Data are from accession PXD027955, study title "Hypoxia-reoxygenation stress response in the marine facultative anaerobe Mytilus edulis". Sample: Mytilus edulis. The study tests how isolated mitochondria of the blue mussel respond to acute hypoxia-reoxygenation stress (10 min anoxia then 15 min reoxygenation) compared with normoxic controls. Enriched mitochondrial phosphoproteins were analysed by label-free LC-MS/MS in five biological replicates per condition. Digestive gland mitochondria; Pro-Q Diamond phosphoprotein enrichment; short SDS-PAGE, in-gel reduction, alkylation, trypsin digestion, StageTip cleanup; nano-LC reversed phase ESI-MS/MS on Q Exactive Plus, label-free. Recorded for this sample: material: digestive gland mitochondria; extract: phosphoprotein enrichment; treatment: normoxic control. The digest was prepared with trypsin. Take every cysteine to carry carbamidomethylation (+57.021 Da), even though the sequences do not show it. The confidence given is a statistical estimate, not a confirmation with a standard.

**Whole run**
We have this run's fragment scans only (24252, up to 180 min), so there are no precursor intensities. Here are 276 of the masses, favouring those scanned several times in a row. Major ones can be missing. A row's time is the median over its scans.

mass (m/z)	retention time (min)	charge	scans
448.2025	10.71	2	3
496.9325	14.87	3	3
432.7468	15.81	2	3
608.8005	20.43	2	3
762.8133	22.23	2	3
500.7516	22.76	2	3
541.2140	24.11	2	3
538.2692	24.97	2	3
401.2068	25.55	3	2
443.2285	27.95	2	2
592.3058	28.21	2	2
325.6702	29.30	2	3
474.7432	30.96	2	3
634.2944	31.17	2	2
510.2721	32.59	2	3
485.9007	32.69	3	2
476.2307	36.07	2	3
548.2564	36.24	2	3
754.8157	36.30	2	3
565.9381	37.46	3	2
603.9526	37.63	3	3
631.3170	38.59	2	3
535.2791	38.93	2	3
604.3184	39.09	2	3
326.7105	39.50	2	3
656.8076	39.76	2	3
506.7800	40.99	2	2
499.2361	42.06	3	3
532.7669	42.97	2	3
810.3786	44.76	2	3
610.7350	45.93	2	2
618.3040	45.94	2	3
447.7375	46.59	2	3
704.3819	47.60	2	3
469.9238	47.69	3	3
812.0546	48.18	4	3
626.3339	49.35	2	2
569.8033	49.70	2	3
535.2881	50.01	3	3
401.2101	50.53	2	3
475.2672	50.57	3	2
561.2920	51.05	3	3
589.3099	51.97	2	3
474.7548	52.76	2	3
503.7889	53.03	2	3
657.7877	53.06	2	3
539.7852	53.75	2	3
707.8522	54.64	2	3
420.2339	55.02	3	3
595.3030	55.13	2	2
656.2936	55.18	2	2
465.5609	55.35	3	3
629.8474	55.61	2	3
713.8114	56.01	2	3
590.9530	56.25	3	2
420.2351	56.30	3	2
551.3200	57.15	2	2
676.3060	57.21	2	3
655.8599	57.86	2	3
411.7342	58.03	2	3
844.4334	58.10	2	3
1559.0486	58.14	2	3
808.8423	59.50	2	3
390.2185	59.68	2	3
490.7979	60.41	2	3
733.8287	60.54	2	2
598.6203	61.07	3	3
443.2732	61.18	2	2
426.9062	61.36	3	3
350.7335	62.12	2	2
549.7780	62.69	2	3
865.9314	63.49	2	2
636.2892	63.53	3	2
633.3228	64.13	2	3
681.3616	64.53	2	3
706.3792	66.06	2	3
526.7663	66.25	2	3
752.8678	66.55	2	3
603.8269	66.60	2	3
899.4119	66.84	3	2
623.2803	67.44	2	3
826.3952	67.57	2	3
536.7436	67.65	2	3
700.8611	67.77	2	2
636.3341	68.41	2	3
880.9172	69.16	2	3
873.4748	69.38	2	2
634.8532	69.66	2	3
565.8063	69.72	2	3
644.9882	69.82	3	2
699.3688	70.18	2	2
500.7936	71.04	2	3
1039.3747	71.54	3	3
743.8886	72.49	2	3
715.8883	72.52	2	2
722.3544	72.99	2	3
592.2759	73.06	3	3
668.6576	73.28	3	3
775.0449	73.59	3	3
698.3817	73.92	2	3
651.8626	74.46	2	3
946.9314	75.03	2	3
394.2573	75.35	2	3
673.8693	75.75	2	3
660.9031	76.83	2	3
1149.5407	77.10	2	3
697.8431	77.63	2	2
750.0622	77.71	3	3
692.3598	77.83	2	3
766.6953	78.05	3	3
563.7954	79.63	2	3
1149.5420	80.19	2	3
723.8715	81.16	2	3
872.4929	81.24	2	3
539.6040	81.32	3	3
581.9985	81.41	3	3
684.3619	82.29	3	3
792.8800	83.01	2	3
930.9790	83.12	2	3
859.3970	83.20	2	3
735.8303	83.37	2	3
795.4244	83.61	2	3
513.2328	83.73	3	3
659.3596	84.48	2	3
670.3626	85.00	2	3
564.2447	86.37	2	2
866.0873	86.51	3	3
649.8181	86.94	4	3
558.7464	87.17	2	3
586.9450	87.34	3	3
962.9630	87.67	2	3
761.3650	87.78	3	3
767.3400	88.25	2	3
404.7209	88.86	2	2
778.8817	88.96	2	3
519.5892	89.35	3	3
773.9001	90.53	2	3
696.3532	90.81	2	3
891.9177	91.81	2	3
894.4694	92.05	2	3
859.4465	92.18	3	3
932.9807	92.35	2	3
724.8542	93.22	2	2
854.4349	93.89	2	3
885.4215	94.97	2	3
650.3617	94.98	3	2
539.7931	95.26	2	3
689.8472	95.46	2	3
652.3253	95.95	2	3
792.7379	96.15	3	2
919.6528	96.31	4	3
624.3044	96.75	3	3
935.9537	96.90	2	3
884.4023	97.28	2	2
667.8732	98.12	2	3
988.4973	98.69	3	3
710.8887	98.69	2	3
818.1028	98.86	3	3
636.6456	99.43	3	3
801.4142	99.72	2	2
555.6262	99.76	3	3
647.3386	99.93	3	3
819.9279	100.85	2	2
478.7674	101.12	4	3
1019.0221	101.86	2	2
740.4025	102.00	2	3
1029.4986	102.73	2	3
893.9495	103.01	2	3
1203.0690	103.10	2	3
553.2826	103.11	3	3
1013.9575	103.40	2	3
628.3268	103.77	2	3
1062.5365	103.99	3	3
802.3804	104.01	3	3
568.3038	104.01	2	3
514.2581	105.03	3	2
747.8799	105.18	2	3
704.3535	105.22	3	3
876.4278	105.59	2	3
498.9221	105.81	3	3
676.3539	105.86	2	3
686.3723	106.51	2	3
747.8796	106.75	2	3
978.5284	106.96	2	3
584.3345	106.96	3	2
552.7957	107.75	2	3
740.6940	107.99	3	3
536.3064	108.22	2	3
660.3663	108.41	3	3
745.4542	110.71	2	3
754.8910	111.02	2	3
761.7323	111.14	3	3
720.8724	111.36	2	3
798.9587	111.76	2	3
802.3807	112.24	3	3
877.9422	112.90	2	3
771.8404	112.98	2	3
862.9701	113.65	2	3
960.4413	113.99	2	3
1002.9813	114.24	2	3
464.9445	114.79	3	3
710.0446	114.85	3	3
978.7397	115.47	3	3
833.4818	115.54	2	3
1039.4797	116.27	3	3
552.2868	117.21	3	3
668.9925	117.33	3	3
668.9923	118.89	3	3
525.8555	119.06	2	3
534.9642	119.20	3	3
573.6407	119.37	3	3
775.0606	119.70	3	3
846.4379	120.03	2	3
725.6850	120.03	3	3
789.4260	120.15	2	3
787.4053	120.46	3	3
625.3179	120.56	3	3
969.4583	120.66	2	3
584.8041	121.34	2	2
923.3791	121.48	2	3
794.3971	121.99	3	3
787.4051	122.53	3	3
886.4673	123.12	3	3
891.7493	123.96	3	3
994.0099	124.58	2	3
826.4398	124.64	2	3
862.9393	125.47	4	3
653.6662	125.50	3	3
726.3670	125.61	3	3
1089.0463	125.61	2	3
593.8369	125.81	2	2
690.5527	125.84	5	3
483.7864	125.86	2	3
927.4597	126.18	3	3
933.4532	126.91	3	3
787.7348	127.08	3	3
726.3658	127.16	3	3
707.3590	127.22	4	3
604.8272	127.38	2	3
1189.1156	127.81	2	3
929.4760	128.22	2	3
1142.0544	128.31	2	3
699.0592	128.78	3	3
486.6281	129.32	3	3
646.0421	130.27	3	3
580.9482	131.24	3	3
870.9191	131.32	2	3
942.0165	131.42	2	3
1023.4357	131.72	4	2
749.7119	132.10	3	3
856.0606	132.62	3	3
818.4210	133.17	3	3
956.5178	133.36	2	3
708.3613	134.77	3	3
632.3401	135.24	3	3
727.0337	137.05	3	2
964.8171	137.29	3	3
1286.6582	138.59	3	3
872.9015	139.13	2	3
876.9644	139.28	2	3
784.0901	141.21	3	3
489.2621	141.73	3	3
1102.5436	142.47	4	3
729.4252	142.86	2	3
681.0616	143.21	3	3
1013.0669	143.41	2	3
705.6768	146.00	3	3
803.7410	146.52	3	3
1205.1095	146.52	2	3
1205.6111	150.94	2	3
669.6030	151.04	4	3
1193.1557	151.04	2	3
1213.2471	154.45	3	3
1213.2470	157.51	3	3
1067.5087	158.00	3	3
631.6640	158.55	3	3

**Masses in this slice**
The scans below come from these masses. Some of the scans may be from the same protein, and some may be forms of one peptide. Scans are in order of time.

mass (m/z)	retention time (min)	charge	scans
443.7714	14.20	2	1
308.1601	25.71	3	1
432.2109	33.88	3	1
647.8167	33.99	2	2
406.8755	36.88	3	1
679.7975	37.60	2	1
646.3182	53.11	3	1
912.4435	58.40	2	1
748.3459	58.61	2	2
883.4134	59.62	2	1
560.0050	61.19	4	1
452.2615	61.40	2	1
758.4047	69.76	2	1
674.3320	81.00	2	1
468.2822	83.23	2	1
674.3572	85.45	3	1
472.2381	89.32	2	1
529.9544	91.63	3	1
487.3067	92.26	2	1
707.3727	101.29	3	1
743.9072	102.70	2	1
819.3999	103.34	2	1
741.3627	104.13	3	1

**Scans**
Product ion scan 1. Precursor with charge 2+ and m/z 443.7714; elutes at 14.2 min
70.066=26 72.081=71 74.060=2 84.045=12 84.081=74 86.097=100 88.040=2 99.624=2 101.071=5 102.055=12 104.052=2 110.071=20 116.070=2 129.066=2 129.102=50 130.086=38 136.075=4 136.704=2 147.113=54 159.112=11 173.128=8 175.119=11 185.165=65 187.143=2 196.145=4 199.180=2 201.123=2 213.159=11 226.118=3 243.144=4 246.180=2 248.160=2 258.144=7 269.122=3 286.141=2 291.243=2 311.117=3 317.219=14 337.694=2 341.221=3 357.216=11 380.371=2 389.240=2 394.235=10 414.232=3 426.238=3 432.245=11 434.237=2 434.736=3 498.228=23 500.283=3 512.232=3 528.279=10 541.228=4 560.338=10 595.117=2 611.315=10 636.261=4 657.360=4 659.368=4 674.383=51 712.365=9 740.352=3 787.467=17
Peptide candidates:
* VINKDGIK, probability 99%
Source protein: Proteasome subunit beta (MEDL_53670, A0A8S3UC60)
Fragment ions:
mz,ion
72.081,imm V
84.081,imm K-NH3
86.097,imm L/I
88.040,imm D
129.102,y1-H2O
130.086,y1-NH3
147.113,y1
185.165,a2
213.159,b2
243.144,internal-NK
286.141,internal-DGI
317.219,y3
337.694,y6 2+
394.235,y7 2+
414.232,y4-H2O
432.245,y4
560.338,y5
657.360,y6-NH3
674.383,y6
787.467,y7

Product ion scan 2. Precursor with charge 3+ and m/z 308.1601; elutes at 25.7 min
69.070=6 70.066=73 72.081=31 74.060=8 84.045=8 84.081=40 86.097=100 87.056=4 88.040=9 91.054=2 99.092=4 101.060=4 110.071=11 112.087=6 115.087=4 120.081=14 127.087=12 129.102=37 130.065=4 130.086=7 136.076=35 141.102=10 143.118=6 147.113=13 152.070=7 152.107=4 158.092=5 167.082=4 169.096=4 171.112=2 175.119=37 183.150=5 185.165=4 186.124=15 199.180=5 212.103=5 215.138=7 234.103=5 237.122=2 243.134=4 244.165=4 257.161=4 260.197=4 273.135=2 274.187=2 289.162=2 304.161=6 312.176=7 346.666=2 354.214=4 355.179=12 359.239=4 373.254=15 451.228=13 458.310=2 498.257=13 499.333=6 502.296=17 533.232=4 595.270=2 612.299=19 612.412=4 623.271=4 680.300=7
Peptide candidates: unassigned

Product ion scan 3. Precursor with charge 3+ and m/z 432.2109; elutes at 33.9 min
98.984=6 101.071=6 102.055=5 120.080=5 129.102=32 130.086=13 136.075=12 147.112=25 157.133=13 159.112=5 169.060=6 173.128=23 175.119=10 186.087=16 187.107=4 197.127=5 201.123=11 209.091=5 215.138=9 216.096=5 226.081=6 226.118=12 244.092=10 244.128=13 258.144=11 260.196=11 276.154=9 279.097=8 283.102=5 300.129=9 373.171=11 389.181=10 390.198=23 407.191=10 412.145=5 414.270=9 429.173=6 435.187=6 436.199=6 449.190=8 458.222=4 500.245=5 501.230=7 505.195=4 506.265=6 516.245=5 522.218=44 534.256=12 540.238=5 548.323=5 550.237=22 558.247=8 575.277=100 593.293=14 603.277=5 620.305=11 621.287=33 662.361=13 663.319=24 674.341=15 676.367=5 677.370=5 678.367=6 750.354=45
Peptide candidates:
* DKYDVVGQNEK, probability 90%
Source protein: SLC7A8 (MEDL_2940, A0A8S3PUT1)
Fragment ions:
mz,ion
101.071,imm Q
102.055,imm E
129.102,y1-H2O
130.086,y1-NH3
136.075,imm Y
147.112,y1
186.087,internal-GQ
216.096,internal-NE-CO
226.081,internal-NE-H2O
226.118,b2-H2O
244.092,internal-NE
244.128,b2
258.144,y2-H2O
276.154,y2
279.097,internal-YD
300.129,internal-GQN
373.171,y3-NH3
389.181,b3-H2O
390.198,y3
407.191,b3
429.173,internal-GQNE
500.245,y4-H2O
501.230,y4-NH3
505.195,b4-NH3
522.218,b4
558.247,y5-NH3
575.277,y5
593.293,a5
603.277,b5-H2O
621.287,b5
674.341,y6

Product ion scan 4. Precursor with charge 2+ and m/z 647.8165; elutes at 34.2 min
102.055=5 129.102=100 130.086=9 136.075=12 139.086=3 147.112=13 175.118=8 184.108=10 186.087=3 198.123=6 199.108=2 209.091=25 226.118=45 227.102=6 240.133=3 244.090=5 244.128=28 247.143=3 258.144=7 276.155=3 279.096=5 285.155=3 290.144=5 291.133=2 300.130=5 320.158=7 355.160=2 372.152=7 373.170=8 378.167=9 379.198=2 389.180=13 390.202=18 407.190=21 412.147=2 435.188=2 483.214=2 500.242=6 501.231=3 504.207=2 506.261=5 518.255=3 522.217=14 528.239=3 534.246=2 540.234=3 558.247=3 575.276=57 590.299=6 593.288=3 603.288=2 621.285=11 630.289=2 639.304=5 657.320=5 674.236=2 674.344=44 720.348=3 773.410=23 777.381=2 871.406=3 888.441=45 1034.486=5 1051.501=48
Same neutral mass as scan 3, in a different charge state and at about the same time. The peaks in common include that scan's b2, b3, b4, b5, y1, y2, y5 and y6.
Peptide candidates:
* DKYDVVGQNEK, probability 99%
Source protein: SLC7A8 (MEDL_2940, A0A8S3PUT1)
Fragment ions:
mz,ion
102.055,imm E
129.102,y1-H2O
130.086,y1-NH3
136.075,imm Y
147.112,y1
186.087,internal-GQ
226.118,b2-H2O
227.102,b2-NH3
244.090,internal-NE
244.128,b2
258.144,y2-H2O
276.155,y2
279.096,internal-YD
285.155,internal-VGQ
300.130,internal-GQN
372.152,internal-QNE
373.170,y3-NH3
378.167,internal-YDV
379.198,a3
389.180,b3-H2O
407.190,b3
500.242,y4-H2O
501.231,y4-NH3
504.207,b4-H2O
506.261,internal-KYDV
518.255,y4
522.217,b4
558.247,y5-NH3
575.276,y5
590.299,y10 2+
593.288,a5
621.285,b5
639.304,p-NH3 2+
657.320,y6-NH3
674.344,y6
720.348,b6
773.410,y7
777.381,b7
871.406,y8-NH3
888.441,y8
1051.501,y9

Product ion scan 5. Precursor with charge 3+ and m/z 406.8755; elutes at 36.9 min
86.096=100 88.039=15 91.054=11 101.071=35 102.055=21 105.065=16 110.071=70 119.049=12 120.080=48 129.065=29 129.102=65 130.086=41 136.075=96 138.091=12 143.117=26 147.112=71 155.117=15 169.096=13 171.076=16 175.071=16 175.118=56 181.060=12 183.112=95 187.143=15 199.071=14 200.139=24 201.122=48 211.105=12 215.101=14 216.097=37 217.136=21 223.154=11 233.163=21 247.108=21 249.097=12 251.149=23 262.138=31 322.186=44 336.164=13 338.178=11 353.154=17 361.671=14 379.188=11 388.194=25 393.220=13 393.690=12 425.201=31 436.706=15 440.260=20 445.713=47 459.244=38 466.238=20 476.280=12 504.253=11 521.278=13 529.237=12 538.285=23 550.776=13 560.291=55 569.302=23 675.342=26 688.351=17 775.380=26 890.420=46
Peptide candidates:
* TNLSQHLYDK, probability 99%
Source protein: ABCD3 (MEDL_44810, A0A8S3TEX9)
Fragment ions:
mz,ion
86.096,imm L/I
88.039,imm D
101.071,imm Q
110.071,imm H
129.102,y1-H2O
130.086,y1-NH3
136.075,imm Y
147.112,y1
199.071,b2-NH3
216.097,b2
262.138,y2
338.178,y5 2+
353.154,internal-SQH
393.690,y6-NH3 2+
425.201,y3
466.238,internal-LSQH
529.237,internal-HLYD
538.285,y4
675.342,y5

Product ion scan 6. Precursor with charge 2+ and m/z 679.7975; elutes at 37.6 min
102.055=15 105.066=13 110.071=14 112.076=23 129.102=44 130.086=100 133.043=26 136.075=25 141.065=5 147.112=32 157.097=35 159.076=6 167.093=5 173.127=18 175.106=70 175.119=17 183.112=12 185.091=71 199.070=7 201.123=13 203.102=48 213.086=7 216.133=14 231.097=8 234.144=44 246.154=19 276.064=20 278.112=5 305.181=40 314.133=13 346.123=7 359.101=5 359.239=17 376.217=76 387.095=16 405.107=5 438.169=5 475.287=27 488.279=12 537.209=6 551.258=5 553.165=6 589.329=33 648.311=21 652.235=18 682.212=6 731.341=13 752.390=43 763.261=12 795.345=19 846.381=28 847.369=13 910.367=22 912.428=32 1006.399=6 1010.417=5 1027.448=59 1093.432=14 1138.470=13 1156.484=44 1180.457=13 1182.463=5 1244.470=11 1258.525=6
Peptide candidates:
* TTEDCYNVAASK, probability 99%
Source protein: IolG (MEDL_61643, A0A8S3V0P9)
Fragment ions:
mz,ion
102.055,imm E
129.102,y1-H2O
130.086,y1-NH3
133.043,imm C(cam)
136.075,imm Y
141.065,internal-AS-H2O
147.112,y1
159.076,internal-AS
175.106,a2
185.091,b2-H2O
203.102,b2
213.086,internal-TE-H2O
216.133,y2-H2O
231.097,internal-TE
234.144,y2
276.064,internal-DC
278.112,internal-YN
305.181,y3
314.133,b3-H2O
346.123,internal-TED
376.217,y4
387.095,internal-EDC-H2O
405.107,internal-EDC
475.287,y5
537.209,internal-CYNV
553.165,internal-DCYN
589.329,y6
752.390,y7
912.428,y8
1010.417,y9-NH3
1027.448,y9
1138.470,y10-H2O
1156.484,y10

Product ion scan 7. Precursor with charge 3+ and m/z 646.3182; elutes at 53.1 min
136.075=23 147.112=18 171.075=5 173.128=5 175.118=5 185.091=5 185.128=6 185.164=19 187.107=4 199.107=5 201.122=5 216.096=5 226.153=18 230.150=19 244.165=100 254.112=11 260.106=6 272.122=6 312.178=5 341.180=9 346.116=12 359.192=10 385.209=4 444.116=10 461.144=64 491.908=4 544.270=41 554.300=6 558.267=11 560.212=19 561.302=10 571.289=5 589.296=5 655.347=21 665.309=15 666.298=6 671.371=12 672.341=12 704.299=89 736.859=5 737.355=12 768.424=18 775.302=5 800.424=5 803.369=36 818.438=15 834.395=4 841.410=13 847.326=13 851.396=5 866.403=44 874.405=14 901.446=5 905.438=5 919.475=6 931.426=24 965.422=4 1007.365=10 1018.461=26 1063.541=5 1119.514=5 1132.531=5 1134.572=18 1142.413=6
Peptide candidates:
* TKPSSLGFTSGAVCGQDPK, probability 99%
Source protein: Inactive rhomboid protein 2 (MEDL_40396, A0A8S3T0R8)
Fragment ions:
mz,ion
147.112,y1
173.128,internal-SL-CO
185.091,internal-PS
199.107,b4-NH3 2+
201.122,internal-SL
216.096,internal-SGA
226.153,y2-H2O
230.150,b2
244.165,y2
254.112,internal-PSS-H2O
260.106,internal-VC
272.122,internal-PSS
341.180,y3-H2O
346.116,internal-CGQ
359.192,y3
385.209,internal-PSSL
461.144,internal-CGQD
544.270,y5
589.296,internal-PSSLGF
671.371,b7
704.299,y6
800.424,b8-H2O
803.369,y7
818.438,b8
874.405,y8
919.475,b9
931.426,y9
1018.461,y10
1063.541,b11
1119.514,y11
1134.572,b12

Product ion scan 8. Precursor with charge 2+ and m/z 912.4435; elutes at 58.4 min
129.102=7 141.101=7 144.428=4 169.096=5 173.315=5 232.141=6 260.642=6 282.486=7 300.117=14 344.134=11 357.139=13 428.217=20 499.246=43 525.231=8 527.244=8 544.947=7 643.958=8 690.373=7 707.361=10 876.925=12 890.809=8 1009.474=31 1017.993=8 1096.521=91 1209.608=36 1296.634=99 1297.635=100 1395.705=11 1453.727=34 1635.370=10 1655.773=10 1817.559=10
Peptide candidates:
* APSDGVSISSTNSSSTIGR as its M+1 isotope, probability 90%
Source protein: Wiskott-Aldrich syndrome protein family member (MEDL_65504, A0A8S3VA01)
Fragment ions:
mz,ion
141.101,a2
169.096,b2
232.141,y2
300.117,internal-PSD
357.139,internal-PSDG
499.246,a6
527.244,b6
707.361,y7
1009.474,y10
1096.521,y11
1209.608,y12
1296.634,y13
1297.635,y13 iso1
1395.705,y14

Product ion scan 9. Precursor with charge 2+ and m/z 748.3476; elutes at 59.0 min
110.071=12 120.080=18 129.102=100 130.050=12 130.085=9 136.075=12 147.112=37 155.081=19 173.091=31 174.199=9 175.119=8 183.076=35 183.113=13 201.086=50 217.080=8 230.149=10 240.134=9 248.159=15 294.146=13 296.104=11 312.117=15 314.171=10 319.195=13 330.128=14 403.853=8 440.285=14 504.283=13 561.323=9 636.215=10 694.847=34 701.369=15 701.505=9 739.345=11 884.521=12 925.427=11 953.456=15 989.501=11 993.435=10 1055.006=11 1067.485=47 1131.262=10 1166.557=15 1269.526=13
Peptide candidates:
* EAEVNDNYELATK, probability 99%
Source protein: Cilia- and flagella-associated protein 70 (MEDL_69154, A0A8S3VRE2)
Fragment ions:
mz,ion
129.102,y1-H2O
130.085,y1-NH3
136.075,imm Y
147.112,y1
173.091,a2
183.076,b2-H2O
201.086,b2
230.149,y2-H2O
248.159,y2
312.117,b3-H2O
314.171,internal-ELA
319.195,y3
330.128,b3
561.323,y5
739.345,p-H2O 2+
953.456,y8
1067.485,y9
1166.557,y10

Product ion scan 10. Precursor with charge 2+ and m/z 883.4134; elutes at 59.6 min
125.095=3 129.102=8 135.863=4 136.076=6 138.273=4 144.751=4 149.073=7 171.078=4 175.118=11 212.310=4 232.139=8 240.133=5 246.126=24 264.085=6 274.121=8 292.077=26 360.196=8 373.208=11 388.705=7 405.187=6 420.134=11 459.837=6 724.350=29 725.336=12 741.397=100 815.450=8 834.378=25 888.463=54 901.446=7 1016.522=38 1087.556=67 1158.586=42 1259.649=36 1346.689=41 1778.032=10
Peptide candidates:
* MCQSTAAQFPNAVQGR, probability 99%
Source protein: MRPL37 (MEDL_34102, A0A8S3SK19)
Fragment ions:
mz,ion
175.118,y1
232.139,y2
264.085,a2
292.077,b2
360.196,y3
420.134,b3
741.397,y7
888.463,y8
1016.522,y9
1087.556,y10
1158.586,y11
1259.649,y12

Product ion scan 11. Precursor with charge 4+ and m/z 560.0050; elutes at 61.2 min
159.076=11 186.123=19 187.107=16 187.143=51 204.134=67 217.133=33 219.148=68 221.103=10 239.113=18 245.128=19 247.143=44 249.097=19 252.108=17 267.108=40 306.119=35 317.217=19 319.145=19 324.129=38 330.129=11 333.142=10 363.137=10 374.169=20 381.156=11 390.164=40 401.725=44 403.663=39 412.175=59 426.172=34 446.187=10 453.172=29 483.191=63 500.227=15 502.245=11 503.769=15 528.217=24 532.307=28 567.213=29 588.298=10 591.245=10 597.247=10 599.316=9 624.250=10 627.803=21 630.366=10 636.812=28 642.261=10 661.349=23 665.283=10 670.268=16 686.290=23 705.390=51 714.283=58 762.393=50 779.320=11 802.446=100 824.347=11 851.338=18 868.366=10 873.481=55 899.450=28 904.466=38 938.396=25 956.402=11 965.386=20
Peptide candidates:
* GEHENFHNPFEHTETNIGK, probability 99%
Source protein: SLC7A8 (MEDL_2940, A0A8S3PUT1)
Fragment ions:
mz,ion
159.076,a2
186.123,y2-H2O
187.107,y2-NH3
204.134,y2
306.119,b3-H2O
317.217,y3
324.129,b3
374.169,internal-PFE
426.172,b7 2+
446.187,internal-TETN
453.172,b4
483.191,b8 2+
528.217,internal-HENF
532.307,y5
567.213,b5
627.803,y11-H2O 2+
636.812,y11 2+
661.349,y6
686.290,a6
714.283,b6
762.393,y7
851.338,b7
899.450,y8
965.386,b8

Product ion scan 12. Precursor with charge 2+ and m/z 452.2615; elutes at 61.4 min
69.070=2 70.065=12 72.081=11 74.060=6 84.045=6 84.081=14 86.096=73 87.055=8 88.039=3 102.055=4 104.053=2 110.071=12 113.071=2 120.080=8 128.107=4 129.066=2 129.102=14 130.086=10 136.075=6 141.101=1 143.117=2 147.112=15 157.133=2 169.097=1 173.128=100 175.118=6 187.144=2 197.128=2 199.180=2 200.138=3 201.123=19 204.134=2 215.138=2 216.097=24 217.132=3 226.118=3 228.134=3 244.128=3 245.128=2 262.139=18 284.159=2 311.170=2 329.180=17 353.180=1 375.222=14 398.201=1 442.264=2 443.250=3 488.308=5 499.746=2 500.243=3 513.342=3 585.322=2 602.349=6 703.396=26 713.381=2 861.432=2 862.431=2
Peptide candidates:
* SLTNIIDK, probability 99%
Source protein: SLC7A8 (MEDL_2940, A0A8S3PUT1)
Fragment ions:
mz,ion
74.060,imm T
84.081,imm K-NH3
86.096,imm L/I
87.055,imm N
88.039,imm D
129.102,y1-H2O
130.086,y1-NH3
147.112,y1
173.128,a2
187.144,internal-LT-CO
197.128,internal-LT-H2O
200.138,internal-NI-CO
201.123,b2
215.138,internal-LT
216.097,internal-TN
228.134,internal-NI
244.128,y2-H2O
262.139,y2
284.159,b3-H2O
311.170,internal-LTN-H2O
329.180,internal-LTN
375.222,y3
398.201,b4-H2O
442.264,internal-LTNI
443.250,p-H2O 2+
488.308,y4
585.322,y5-NH3
602.349,y5
703.396,y6

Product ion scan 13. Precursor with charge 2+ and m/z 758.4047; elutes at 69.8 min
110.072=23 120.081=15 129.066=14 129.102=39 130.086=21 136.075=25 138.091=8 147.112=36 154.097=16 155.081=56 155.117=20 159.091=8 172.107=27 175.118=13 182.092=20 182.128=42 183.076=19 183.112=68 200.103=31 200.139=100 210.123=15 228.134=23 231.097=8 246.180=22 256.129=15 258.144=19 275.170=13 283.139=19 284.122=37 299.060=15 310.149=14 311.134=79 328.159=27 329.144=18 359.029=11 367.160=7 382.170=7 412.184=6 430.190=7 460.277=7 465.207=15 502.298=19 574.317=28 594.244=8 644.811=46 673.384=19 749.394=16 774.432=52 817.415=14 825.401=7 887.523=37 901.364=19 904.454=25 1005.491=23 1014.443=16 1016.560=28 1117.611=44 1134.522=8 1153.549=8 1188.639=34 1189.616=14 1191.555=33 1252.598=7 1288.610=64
Peptide candidates:
* QAQATELTVNDVVK, probability 99%
Source protein: C1QL (MEDL_22425, A0A8S3RNI4)
Fragment ions:
mz,ion
129.102,y1-H2O
130.086,y1-NH3
147.112,y1
172.107,a2
182.092,b2-H2O
183.076,b2-NH3
200.103,b2
246.180,y2
310.149,b3-H2O
311.134,b3-NH3
328.159,b3
329.144,internal-VND
382.170,b4-NH3
430.190,internal-QATE
460.277,y4
574.317,y5
673.384,y6
749.394,p-H2O 2+
774.432,y7
825.401,b8-H2O
887.523,y8
1016.560,y9
1117.611,y10
1153.549,b11-H2O
1188.639,y11
1252.598,b12-H2O

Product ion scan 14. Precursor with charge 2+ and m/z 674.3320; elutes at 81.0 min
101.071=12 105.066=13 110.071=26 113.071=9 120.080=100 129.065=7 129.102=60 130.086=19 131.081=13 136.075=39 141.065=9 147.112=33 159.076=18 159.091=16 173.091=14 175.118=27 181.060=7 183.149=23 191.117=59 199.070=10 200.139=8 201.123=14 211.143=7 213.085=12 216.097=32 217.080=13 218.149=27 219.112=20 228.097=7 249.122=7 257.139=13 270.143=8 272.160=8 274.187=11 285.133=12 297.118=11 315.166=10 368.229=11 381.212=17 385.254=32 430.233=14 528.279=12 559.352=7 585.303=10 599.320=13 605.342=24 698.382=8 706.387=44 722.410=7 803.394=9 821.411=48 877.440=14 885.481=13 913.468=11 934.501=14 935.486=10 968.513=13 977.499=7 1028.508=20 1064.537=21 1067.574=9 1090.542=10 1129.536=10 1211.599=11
Peptide candidates:
* AFTDSQVAFYAK, probability 99%
Source protein: C1QL (MEDL_22425, A0A8S3RNI4)
Fragment ions:
mz,ion
101.071,imm Q
120.080,imm F
129.102,y1-H2O
130.086,y1-NH3
136.075,imm Y
147.112,y1
191.117,a2
200.139,y2-H2O
201.123,y2-NH3
218.149,y2
219.112,b2
315.166,internal-SQV
381.212,y3
528.279,y4
599.320,y5
698.382,y6
913.468,y8
1028.508,y9
1129.536,y10

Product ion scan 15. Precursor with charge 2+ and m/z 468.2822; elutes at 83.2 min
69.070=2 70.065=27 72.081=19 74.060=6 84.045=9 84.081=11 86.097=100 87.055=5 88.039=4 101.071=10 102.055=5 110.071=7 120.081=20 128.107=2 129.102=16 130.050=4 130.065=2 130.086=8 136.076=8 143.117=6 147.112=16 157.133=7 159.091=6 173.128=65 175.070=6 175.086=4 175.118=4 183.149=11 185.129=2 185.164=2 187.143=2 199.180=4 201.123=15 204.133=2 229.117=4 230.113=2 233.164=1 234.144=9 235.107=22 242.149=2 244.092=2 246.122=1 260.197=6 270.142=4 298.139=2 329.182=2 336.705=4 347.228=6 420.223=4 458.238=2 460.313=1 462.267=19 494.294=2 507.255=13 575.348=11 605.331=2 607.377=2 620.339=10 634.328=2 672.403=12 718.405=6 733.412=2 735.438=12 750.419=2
Peptide candidates:
* SIQFISLK, probability 99%
Source protein: non-specific serine/threonine protein kinase (MEDL_21117, A0A8S3RBQ2)
Fragment ions:
mz,ion
84.045,imm Q-NH3
84.081,imm K-NH3
86.097,imm L/I
101.071,imm Q
120.081,imm F
129.102,y1-H2O
130.086,y1-NH3
147.112,y1
173.128,a2
201.123,b2
242.149,internal-IQ
260.197,y2
329.182,b3
347.228,y3
458.238,b4-H2O
460.313,y4
607.377,y5
735.438,y6

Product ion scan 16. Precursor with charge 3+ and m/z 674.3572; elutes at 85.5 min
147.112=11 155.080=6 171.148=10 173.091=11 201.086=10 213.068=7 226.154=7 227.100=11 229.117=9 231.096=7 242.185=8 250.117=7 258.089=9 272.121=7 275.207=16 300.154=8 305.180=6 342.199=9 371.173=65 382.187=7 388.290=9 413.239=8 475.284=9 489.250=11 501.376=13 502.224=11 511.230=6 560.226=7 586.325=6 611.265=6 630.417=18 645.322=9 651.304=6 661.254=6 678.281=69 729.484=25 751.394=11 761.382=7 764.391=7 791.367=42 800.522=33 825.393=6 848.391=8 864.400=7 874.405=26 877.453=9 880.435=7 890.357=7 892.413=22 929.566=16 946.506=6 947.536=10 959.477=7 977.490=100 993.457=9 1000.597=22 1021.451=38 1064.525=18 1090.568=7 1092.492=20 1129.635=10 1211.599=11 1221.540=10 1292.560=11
Peptide candidates:
* NYREDITEAEAVELLKK, probability 99%
Source protein: Proteasome subunit beta (MEDL_53670, A0A8S3UC60)
Fragment ions:
mz,ion
147.112,y1
173.091,internal-EA-CO
201.086,internal-EA
229.117,internal-DI
231.096,internal-TE
242.185,internal-LK
250.117,a2
272.121,internal-AEA
275.207,y2
300.154,internal-EAV
342.199,internal-VEL
388.290,y3
413.239,internal-AVEL
501.376,y4
502.224,b8-H2O 2+
511.230,b8 2+
611.265,b10 2+
630.417,y5
661.254,b5-NH3
678.281,b5
729.484,y6
791.367,b6
800.522,y7
874.405,b7-H2O
892.413,b7
929.566,y8
993.457,a8
1000.597,y9
1021.451,b8
1092.492,b9
1129.635,y10
1221.540,b10
1292.560,b11

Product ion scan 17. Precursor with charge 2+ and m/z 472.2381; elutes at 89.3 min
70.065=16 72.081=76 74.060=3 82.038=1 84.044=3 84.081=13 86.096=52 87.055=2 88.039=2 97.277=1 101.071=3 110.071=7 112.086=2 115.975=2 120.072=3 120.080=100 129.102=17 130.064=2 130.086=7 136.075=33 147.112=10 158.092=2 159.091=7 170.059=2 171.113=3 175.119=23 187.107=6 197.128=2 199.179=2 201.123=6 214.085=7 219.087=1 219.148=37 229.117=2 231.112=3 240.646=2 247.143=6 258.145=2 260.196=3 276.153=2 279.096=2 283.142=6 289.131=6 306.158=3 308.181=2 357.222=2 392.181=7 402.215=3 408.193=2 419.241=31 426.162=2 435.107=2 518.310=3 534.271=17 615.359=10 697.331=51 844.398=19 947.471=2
Peptide candidates:
* VFYDLMR, probability 99%
Source protein: RALA (MEDL_5912, A0A8S3Q2M6)
Fragment ions:
mz,ion
72.081,imm V
86.096,imm L/I
88.039,imm D
112.086,imm R-NH3
120.080,imm F
136.075,imm Y
158.092,y1-NH3
175.119,y1
201.123,internal-DL-CO
219.148,a2
229.117,internal-DL
247.143,b2
279.096,internal-YD
289.131,y2-NH3
306.158,y2
392.181,internal-YDL
402.215,y3-NH3
419.241,y3
426.162,internal-FYD
534.271,y4
697.331,y5
844.398,y6

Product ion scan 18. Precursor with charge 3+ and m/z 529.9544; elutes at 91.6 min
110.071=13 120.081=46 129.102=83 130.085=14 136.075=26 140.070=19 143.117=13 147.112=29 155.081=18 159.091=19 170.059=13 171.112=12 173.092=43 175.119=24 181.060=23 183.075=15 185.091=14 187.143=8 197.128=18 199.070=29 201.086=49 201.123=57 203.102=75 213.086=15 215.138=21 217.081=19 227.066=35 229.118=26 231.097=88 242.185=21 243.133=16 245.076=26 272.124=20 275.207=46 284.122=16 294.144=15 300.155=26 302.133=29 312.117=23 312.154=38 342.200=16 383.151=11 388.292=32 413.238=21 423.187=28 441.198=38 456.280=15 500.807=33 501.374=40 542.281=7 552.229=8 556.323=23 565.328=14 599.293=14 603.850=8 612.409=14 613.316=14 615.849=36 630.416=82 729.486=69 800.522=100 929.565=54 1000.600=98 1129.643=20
Against scan 16, this peptide measures about 433.21 Da lighter. The peaks in common include that scan's y3, y4, y5, y6, y7, y8, y9 and y10. Shifted by that mass: that scan's b5 to 245.076 (b2 here).
Peptide candidates:
* EDITEAEAVELLKK, probability 99%
Source protein: Proteasome subunit beta (MEDL_53670, A0A8S3UC60)
Fragment ions:
mz,ion
129.102,y1-H2O
130.085,y1-NH3
143.117,internal-AV-CO
147.112,y1
171.112,internal-AV
173.092,internal-EA-CO
183.075,internal-EA-H2O
187.143,internal-IT-CO
197.128,internal-IT-H2O
201.086,internal-EA
201.123,internal-DI-CO
203.102,internal-TE-CO
213.086,internal-TE-H2O
215.138,internal-IT
217.081,a2
227.066,b2-H2O
229.118,internal-DI
231.097,internal-TE
242.185,internal-LK
243.133,internal-EL
245.076,b2
272.124,internal-AEA
275.207,y2
284.122,internal-TEA-H2O
300.155,internal-EAV
302.133,internal-TEA
342.200,internal-VEL
388.292,y3
413.238,internal-AVEL
441.198,b4-H2O
456.280,y8-H2O 2+
500.807,y9 2+
501.374,y4
556.323,y10-H2O 2+
565.328,y10 2+
612.409,y5-H2O
615.849,y11 2+
630.416,y5
729.486,y6
800.522,y7
929.565,y8
1000.600,y9
1129.643,y10

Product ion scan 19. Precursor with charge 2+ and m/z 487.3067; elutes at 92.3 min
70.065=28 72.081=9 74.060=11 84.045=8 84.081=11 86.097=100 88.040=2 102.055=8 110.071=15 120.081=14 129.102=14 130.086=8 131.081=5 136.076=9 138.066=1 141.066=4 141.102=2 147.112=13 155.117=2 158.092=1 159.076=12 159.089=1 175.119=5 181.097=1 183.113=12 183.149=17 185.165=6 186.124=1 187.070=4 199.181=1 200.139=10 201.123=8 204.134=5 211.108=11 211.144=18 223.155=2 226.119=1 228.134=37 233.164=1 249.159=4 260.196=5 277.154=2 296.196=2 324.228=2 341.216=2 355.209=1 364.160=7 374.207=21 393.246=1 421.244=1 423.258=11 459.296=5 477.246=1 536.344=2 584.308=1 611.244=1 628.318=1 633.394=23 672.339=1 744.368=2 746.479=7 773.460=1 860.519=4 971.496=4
Peptide candidates:
* LNLPIYIK, probability 99%
Source protein: Cytosol aminopeptidase (MEDL_52627, A0A8S3U8W7)
Fragment ions:
mz,ion
70.065,imm P
84.081,imm K-NH3
86.097,imm L/I
129.102,y1-H2O
130.086,y1-NH3
136.076,imm Y
147.112,y1
183.149,internal-LP-CO
200.139,a2
211.108,b2-NH3
211.144,internal-LP
228.134,b2
249.159,internal-IY-CO
260.196,y2
277.154,internal-IY
324.228,internal-LPI
341.216,b3
374.207,internal-PIY
421.244,b4-NH3
423.258,y3
536.344,y4
633.394,y5
746.479,y6
860.519,y7

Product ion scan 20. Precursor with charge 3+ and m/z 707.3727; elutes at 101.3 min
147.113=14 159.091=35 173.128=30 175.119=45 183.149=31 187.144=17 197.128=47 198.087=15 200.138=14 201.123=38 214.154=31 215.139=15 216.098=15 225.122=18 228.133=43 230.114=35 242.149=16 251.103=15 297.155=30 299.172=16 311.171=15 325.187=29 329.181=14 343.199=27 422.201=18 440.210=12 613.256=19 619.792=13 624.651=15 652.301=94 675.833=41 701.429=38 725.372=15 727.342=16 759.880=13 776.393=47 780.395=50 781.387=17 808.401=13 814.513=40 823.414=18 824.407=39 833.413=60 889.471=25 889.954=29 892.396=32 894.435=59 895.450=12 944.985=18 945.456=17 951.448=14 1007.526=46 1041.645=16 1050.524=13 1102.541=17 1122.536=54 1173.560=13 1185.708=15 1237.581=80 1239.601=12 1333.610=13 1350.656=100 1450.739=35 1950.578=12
Peptide candidates:
* ITQLNTVLDDLNKGQYER, probability 99%
Source protein: ABCD3 (MEDL_44810, A0A8S3TEX9)
Fragment ions:
mz,ion
173.128,internal-TV-CO
175.119,y1
187.144,a2
197.128,b2-H2O
198.087,internal-NT-H2O
200.138,internal-LN-CO
201.123,internal-TV
214.154,internal-QL-CO
215.139,b2
216.098,internal-NT
228.133,internal-LN
230.114,internal-TQ
242.149,internal-QL
311.171,internal-LNT-H2O
325.187,b3-H2O
329.181,internal-LNT
343.199,b3
652.301,y5
675.833,y11 2+
725.372,y12 2+
780.395,y6
824.407,y14-NH3 2+
889.471,y15 2+
894.435,y7
944.985,y16-NH3 2+
1007.526,y8
1122.536,y9
1237.581,y10
1350.656,y11

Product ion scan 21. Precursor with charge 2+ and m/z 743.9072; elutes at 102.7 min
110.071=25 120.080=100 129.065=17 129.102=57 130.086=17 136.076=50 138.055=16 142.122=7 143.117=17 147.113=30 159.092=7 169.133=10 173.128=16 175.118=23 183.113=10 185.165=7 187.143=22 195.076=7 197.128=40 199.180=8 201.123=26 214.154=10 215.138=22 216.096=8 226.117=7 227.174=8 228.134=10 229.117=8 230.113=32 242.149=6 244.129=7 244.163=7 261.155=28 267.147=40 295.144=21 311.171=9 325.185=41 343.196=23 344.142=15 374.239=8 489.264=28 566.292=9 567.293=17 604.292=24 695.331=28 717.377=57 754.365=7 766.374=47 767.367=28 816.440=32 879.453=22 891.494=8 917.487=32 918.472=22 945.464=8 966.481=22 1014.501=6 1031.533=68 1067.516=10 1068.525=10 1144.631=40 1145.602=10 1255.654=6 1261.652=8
Compared with scan 20, the neutral mass is about 633.30 Da lighter. Shared peaks include scan 20's b2 and b3. Shifted by that mass: that scan's y8 to 374.239 (y3 here), y10 to 604.292 (y5 here), y11 to 717.377 (y6 here).
Peptide candidates:
* ITQLNTVLDDLNK, probability 99%
Source protein: ABCD3 (MEDL_44810, A0A8S3TEX9)
Fragment ions:
mz,ion
129.102,y1-H2O
130.086,y1-NH3
147.113,y1
187.143,a2
197.128,b2-H2O
215.138,b2
244.129,y2-NH3
261.155,y2
325.185,b3-H2O
343.196,b3
344.142,internal-LDD
374.239,y3
489.264,y4
604.292,y5
717.377,y6
816.440,y7
917.487,y8
1014.501,y9-NH3
1031.533,y9
1144.631,y10
1255.654,y11-NH3

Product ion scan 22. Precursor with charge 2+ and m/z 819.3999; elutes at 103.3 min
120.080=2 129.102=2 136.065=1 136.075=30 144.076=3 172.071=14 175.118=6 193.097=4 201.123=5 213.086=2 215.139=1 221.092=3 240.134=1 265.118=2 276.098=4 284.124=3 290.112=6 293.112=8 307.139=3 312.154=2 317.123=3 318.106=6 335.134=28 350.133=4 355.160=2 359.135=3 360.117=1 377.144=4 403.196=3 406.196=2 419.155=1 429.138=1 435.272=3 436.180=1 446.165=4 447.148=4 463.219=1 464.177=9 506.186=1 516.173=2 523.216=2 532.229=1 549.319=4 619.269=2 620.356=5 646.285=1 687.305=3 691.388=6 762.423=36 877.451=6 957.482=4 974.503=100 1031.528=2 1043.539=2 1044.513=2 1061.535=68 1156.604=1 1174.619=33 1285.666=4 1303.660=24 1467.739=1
Peptide candidates:
* NGYELSPDAAANFIR, probability 99%
Source protein: Proteasome subunit beta (MEDL_53670, A0A8S3UC60)
Fragment ions:
mz,ion
120.080,imm F
136.075,imm Y
144.076,a2
172.071,b2
175.118,y1
193.097,internal-GY-CO
201.123,internal-LS
213.086,internal-PD
221.092,internal-GY
265.118,internal-YE-CO
284.124,internal-PDA
293.112,internal-YE
307.139,a3
317.123,b3-H2O
318.106,b3-NH3
335.134,b3
350.133,internal-GYE
355.160,internal-PDAA
406.196,internal-YEL
435.272,y3
436.180,a4
446.165,b4-H2O
447.148,b4-NH3
463.219,internal-GYEL
464.177,b4
549.319,y4
620.356,y5
646.285,b6-H2O
691.388,y6
762.423,y7
877.451,y8
957.482,y9-NH3
974.503,y9
1044.513,y10-NH3
1061.535,y10
1156.604,y11-H2O
1174.619,y11
1303.660,y12

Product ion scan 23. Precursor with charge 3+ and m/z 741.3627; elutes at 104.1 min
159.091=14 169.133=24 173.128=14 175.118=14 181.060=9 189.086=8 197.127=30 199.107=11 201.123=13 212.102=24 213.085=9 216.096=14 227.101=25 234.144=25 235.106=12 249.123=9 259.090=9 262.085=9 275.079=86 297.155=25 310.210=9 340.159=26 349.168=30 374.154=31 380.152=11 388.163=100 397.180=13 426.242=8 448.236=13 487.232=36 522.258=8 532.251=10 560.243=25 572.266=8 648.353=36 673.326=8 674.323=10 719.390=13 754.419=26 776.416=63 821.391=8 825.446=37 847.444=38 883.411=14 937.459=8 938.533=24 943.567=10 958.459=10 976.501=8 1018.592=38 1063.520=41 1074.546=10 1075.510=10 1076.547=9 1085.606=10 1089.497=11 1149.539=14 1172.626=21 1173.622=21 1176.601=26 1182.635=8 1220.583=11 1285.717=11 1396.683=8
Peptide candidates:
* NCLVPNQGYLSEAGASLVDSK, probability 99%
Source protein: Phosphatidylinositol 4-kinase type 2 (MEDL_42569, A0A8S3T823)
Fragment ions:
mz,ion
169.133,internal-VP-CO
173.128,internal-LS-CO
197.127,internal-VP
201.123,internal-LS
212.102,internal-PN
216.096,internal-GAS
234.144,y2
275.079,b2
310.210,internal-LVP
340.159,internal-PNQ
349.168,y3
388.163,b3
397.180,internal-PNQG
448.236,y4
487.232,b4
560.243,internal-PNQGY
648.353,y6
673.326,internal-PNQGYL
719.390,y7
776.416,y8
847.444,y9
883.411,b8
976.501,y10
1063.520,y11
1176.601,y12
1396.683,y14

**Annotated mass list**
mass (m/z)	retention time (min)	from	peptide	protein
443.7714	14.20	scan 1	VINKDGIK	Proteasome subunit beta (A0A8S3UC60)
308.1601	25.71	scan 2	unknown	-
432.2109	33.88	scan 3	DKYDVVGQNEK	SLC7A8 (A0A8S3PUT1)
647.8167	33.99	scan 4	DKYDVVGQNEK	SLC7A8 (A0A8S3PUT1)
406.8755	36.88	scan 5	TNLSQHLYDK	ABCD3 (A0A8S3TEX9)
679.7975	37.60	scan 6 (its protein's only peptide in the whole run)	TTEDCYNVAASK	IolG (A0A8S3V0P9) (rests on one peptide)
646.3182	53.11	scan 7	TKPSSLGFTSGAVCGQDPK	Inactive rhomboid protein 2 (A0A8S3T0R8)
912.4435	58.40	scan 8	APSDGVSISSTNSSSTIGR as its M+1 isotope	Wiskott-Aldrich syndrome protein family member (A0A8S3VA01)
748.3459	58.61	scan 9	EAEVNDNYELATK	Cilia- and flagella-associated protein 70 (A0A8S3VRE2)
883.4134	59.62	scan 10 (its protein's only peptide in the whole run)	MCQSTAAQFPNAVQGR	MRPL37 (A0A8S3SK19) (rests on one peptide)
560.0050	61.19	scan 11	GEHENFHNPFEHTETNIGK	SLC7A8 (A0A8S3PUT1)
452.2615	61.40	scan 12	SLTNIIDK	SLC7A8 (A0A8S3PUT1)
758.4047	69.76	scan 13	QAQATELTVNDVVK	C1QL (A0A8S3RNI4)
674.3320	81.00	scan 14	AFTDSQVAFYAK	C1QL (A0A8S3RNI4)
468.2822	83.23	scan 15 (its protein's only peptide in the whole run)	SIQFISLK	non-specific serine/threonine protein kinase (A0A8S3RBQ2) (rests on one peptide)
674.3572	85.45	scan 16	NYREDITEAEAVELLKK	Proteasome subunit beta (A0A8S3UC60)
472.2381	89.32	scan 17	VFYDLMR	RALA (A0A8S3Q2M6)
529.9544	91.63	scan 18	EDITEAEAVELLKK	Proteasome subunit beta (A0A8S3UC60)
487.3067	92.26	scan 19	LNLPIYIK	Cytosol aminopeptidase (A0A8S3U8W7)
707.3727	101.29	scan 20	ITQLNTVLDDLNKGQYER	ABCD3 (A0A8S3TEX9)
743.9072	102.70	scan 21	ITQLNTVLDDLNK	ABCD3 (A0A8S3TEX9)
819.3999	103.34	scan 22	NGYELSPDAAANFIR	Proteasome subunit beta (A0A8S3UC60)
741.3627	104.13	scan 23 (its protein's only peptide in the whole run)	NCLVPNQGYLSEAGASLVDSK	Phosphatidylinositol 4-kinase type 2 (A0A8S3T823) (rests on one peptide)

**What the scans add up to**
- Scans 1, 16, 18 and 22: 4 peptides of Proteasome subunit beta (MEDL_53670, A0A8S3UC60). These scans cover residues 71-85, 146-162 and 182-189 of its 201 residues.
- Scans 3, 4, 11 and 12: 3 peptides of SLC7A8 (MEDL_2940, A0A8S3PUT1). These scans cover residues 5-15, 210-228 and 470-477 of its 506 residues.
- Scans 5, 20 and 21: 3 peptides of ABCD3 (MEDL_44810, A0A8S3TEX9). These scans cover residues 15-24 and 433-450 of its 533 residues.
- Scans 13 and 14: 2 peptides of C1QL (MEDL_22425, A0A8S3RNI4). These scans cover residues 83-94 and 149-162 of its 223 residues.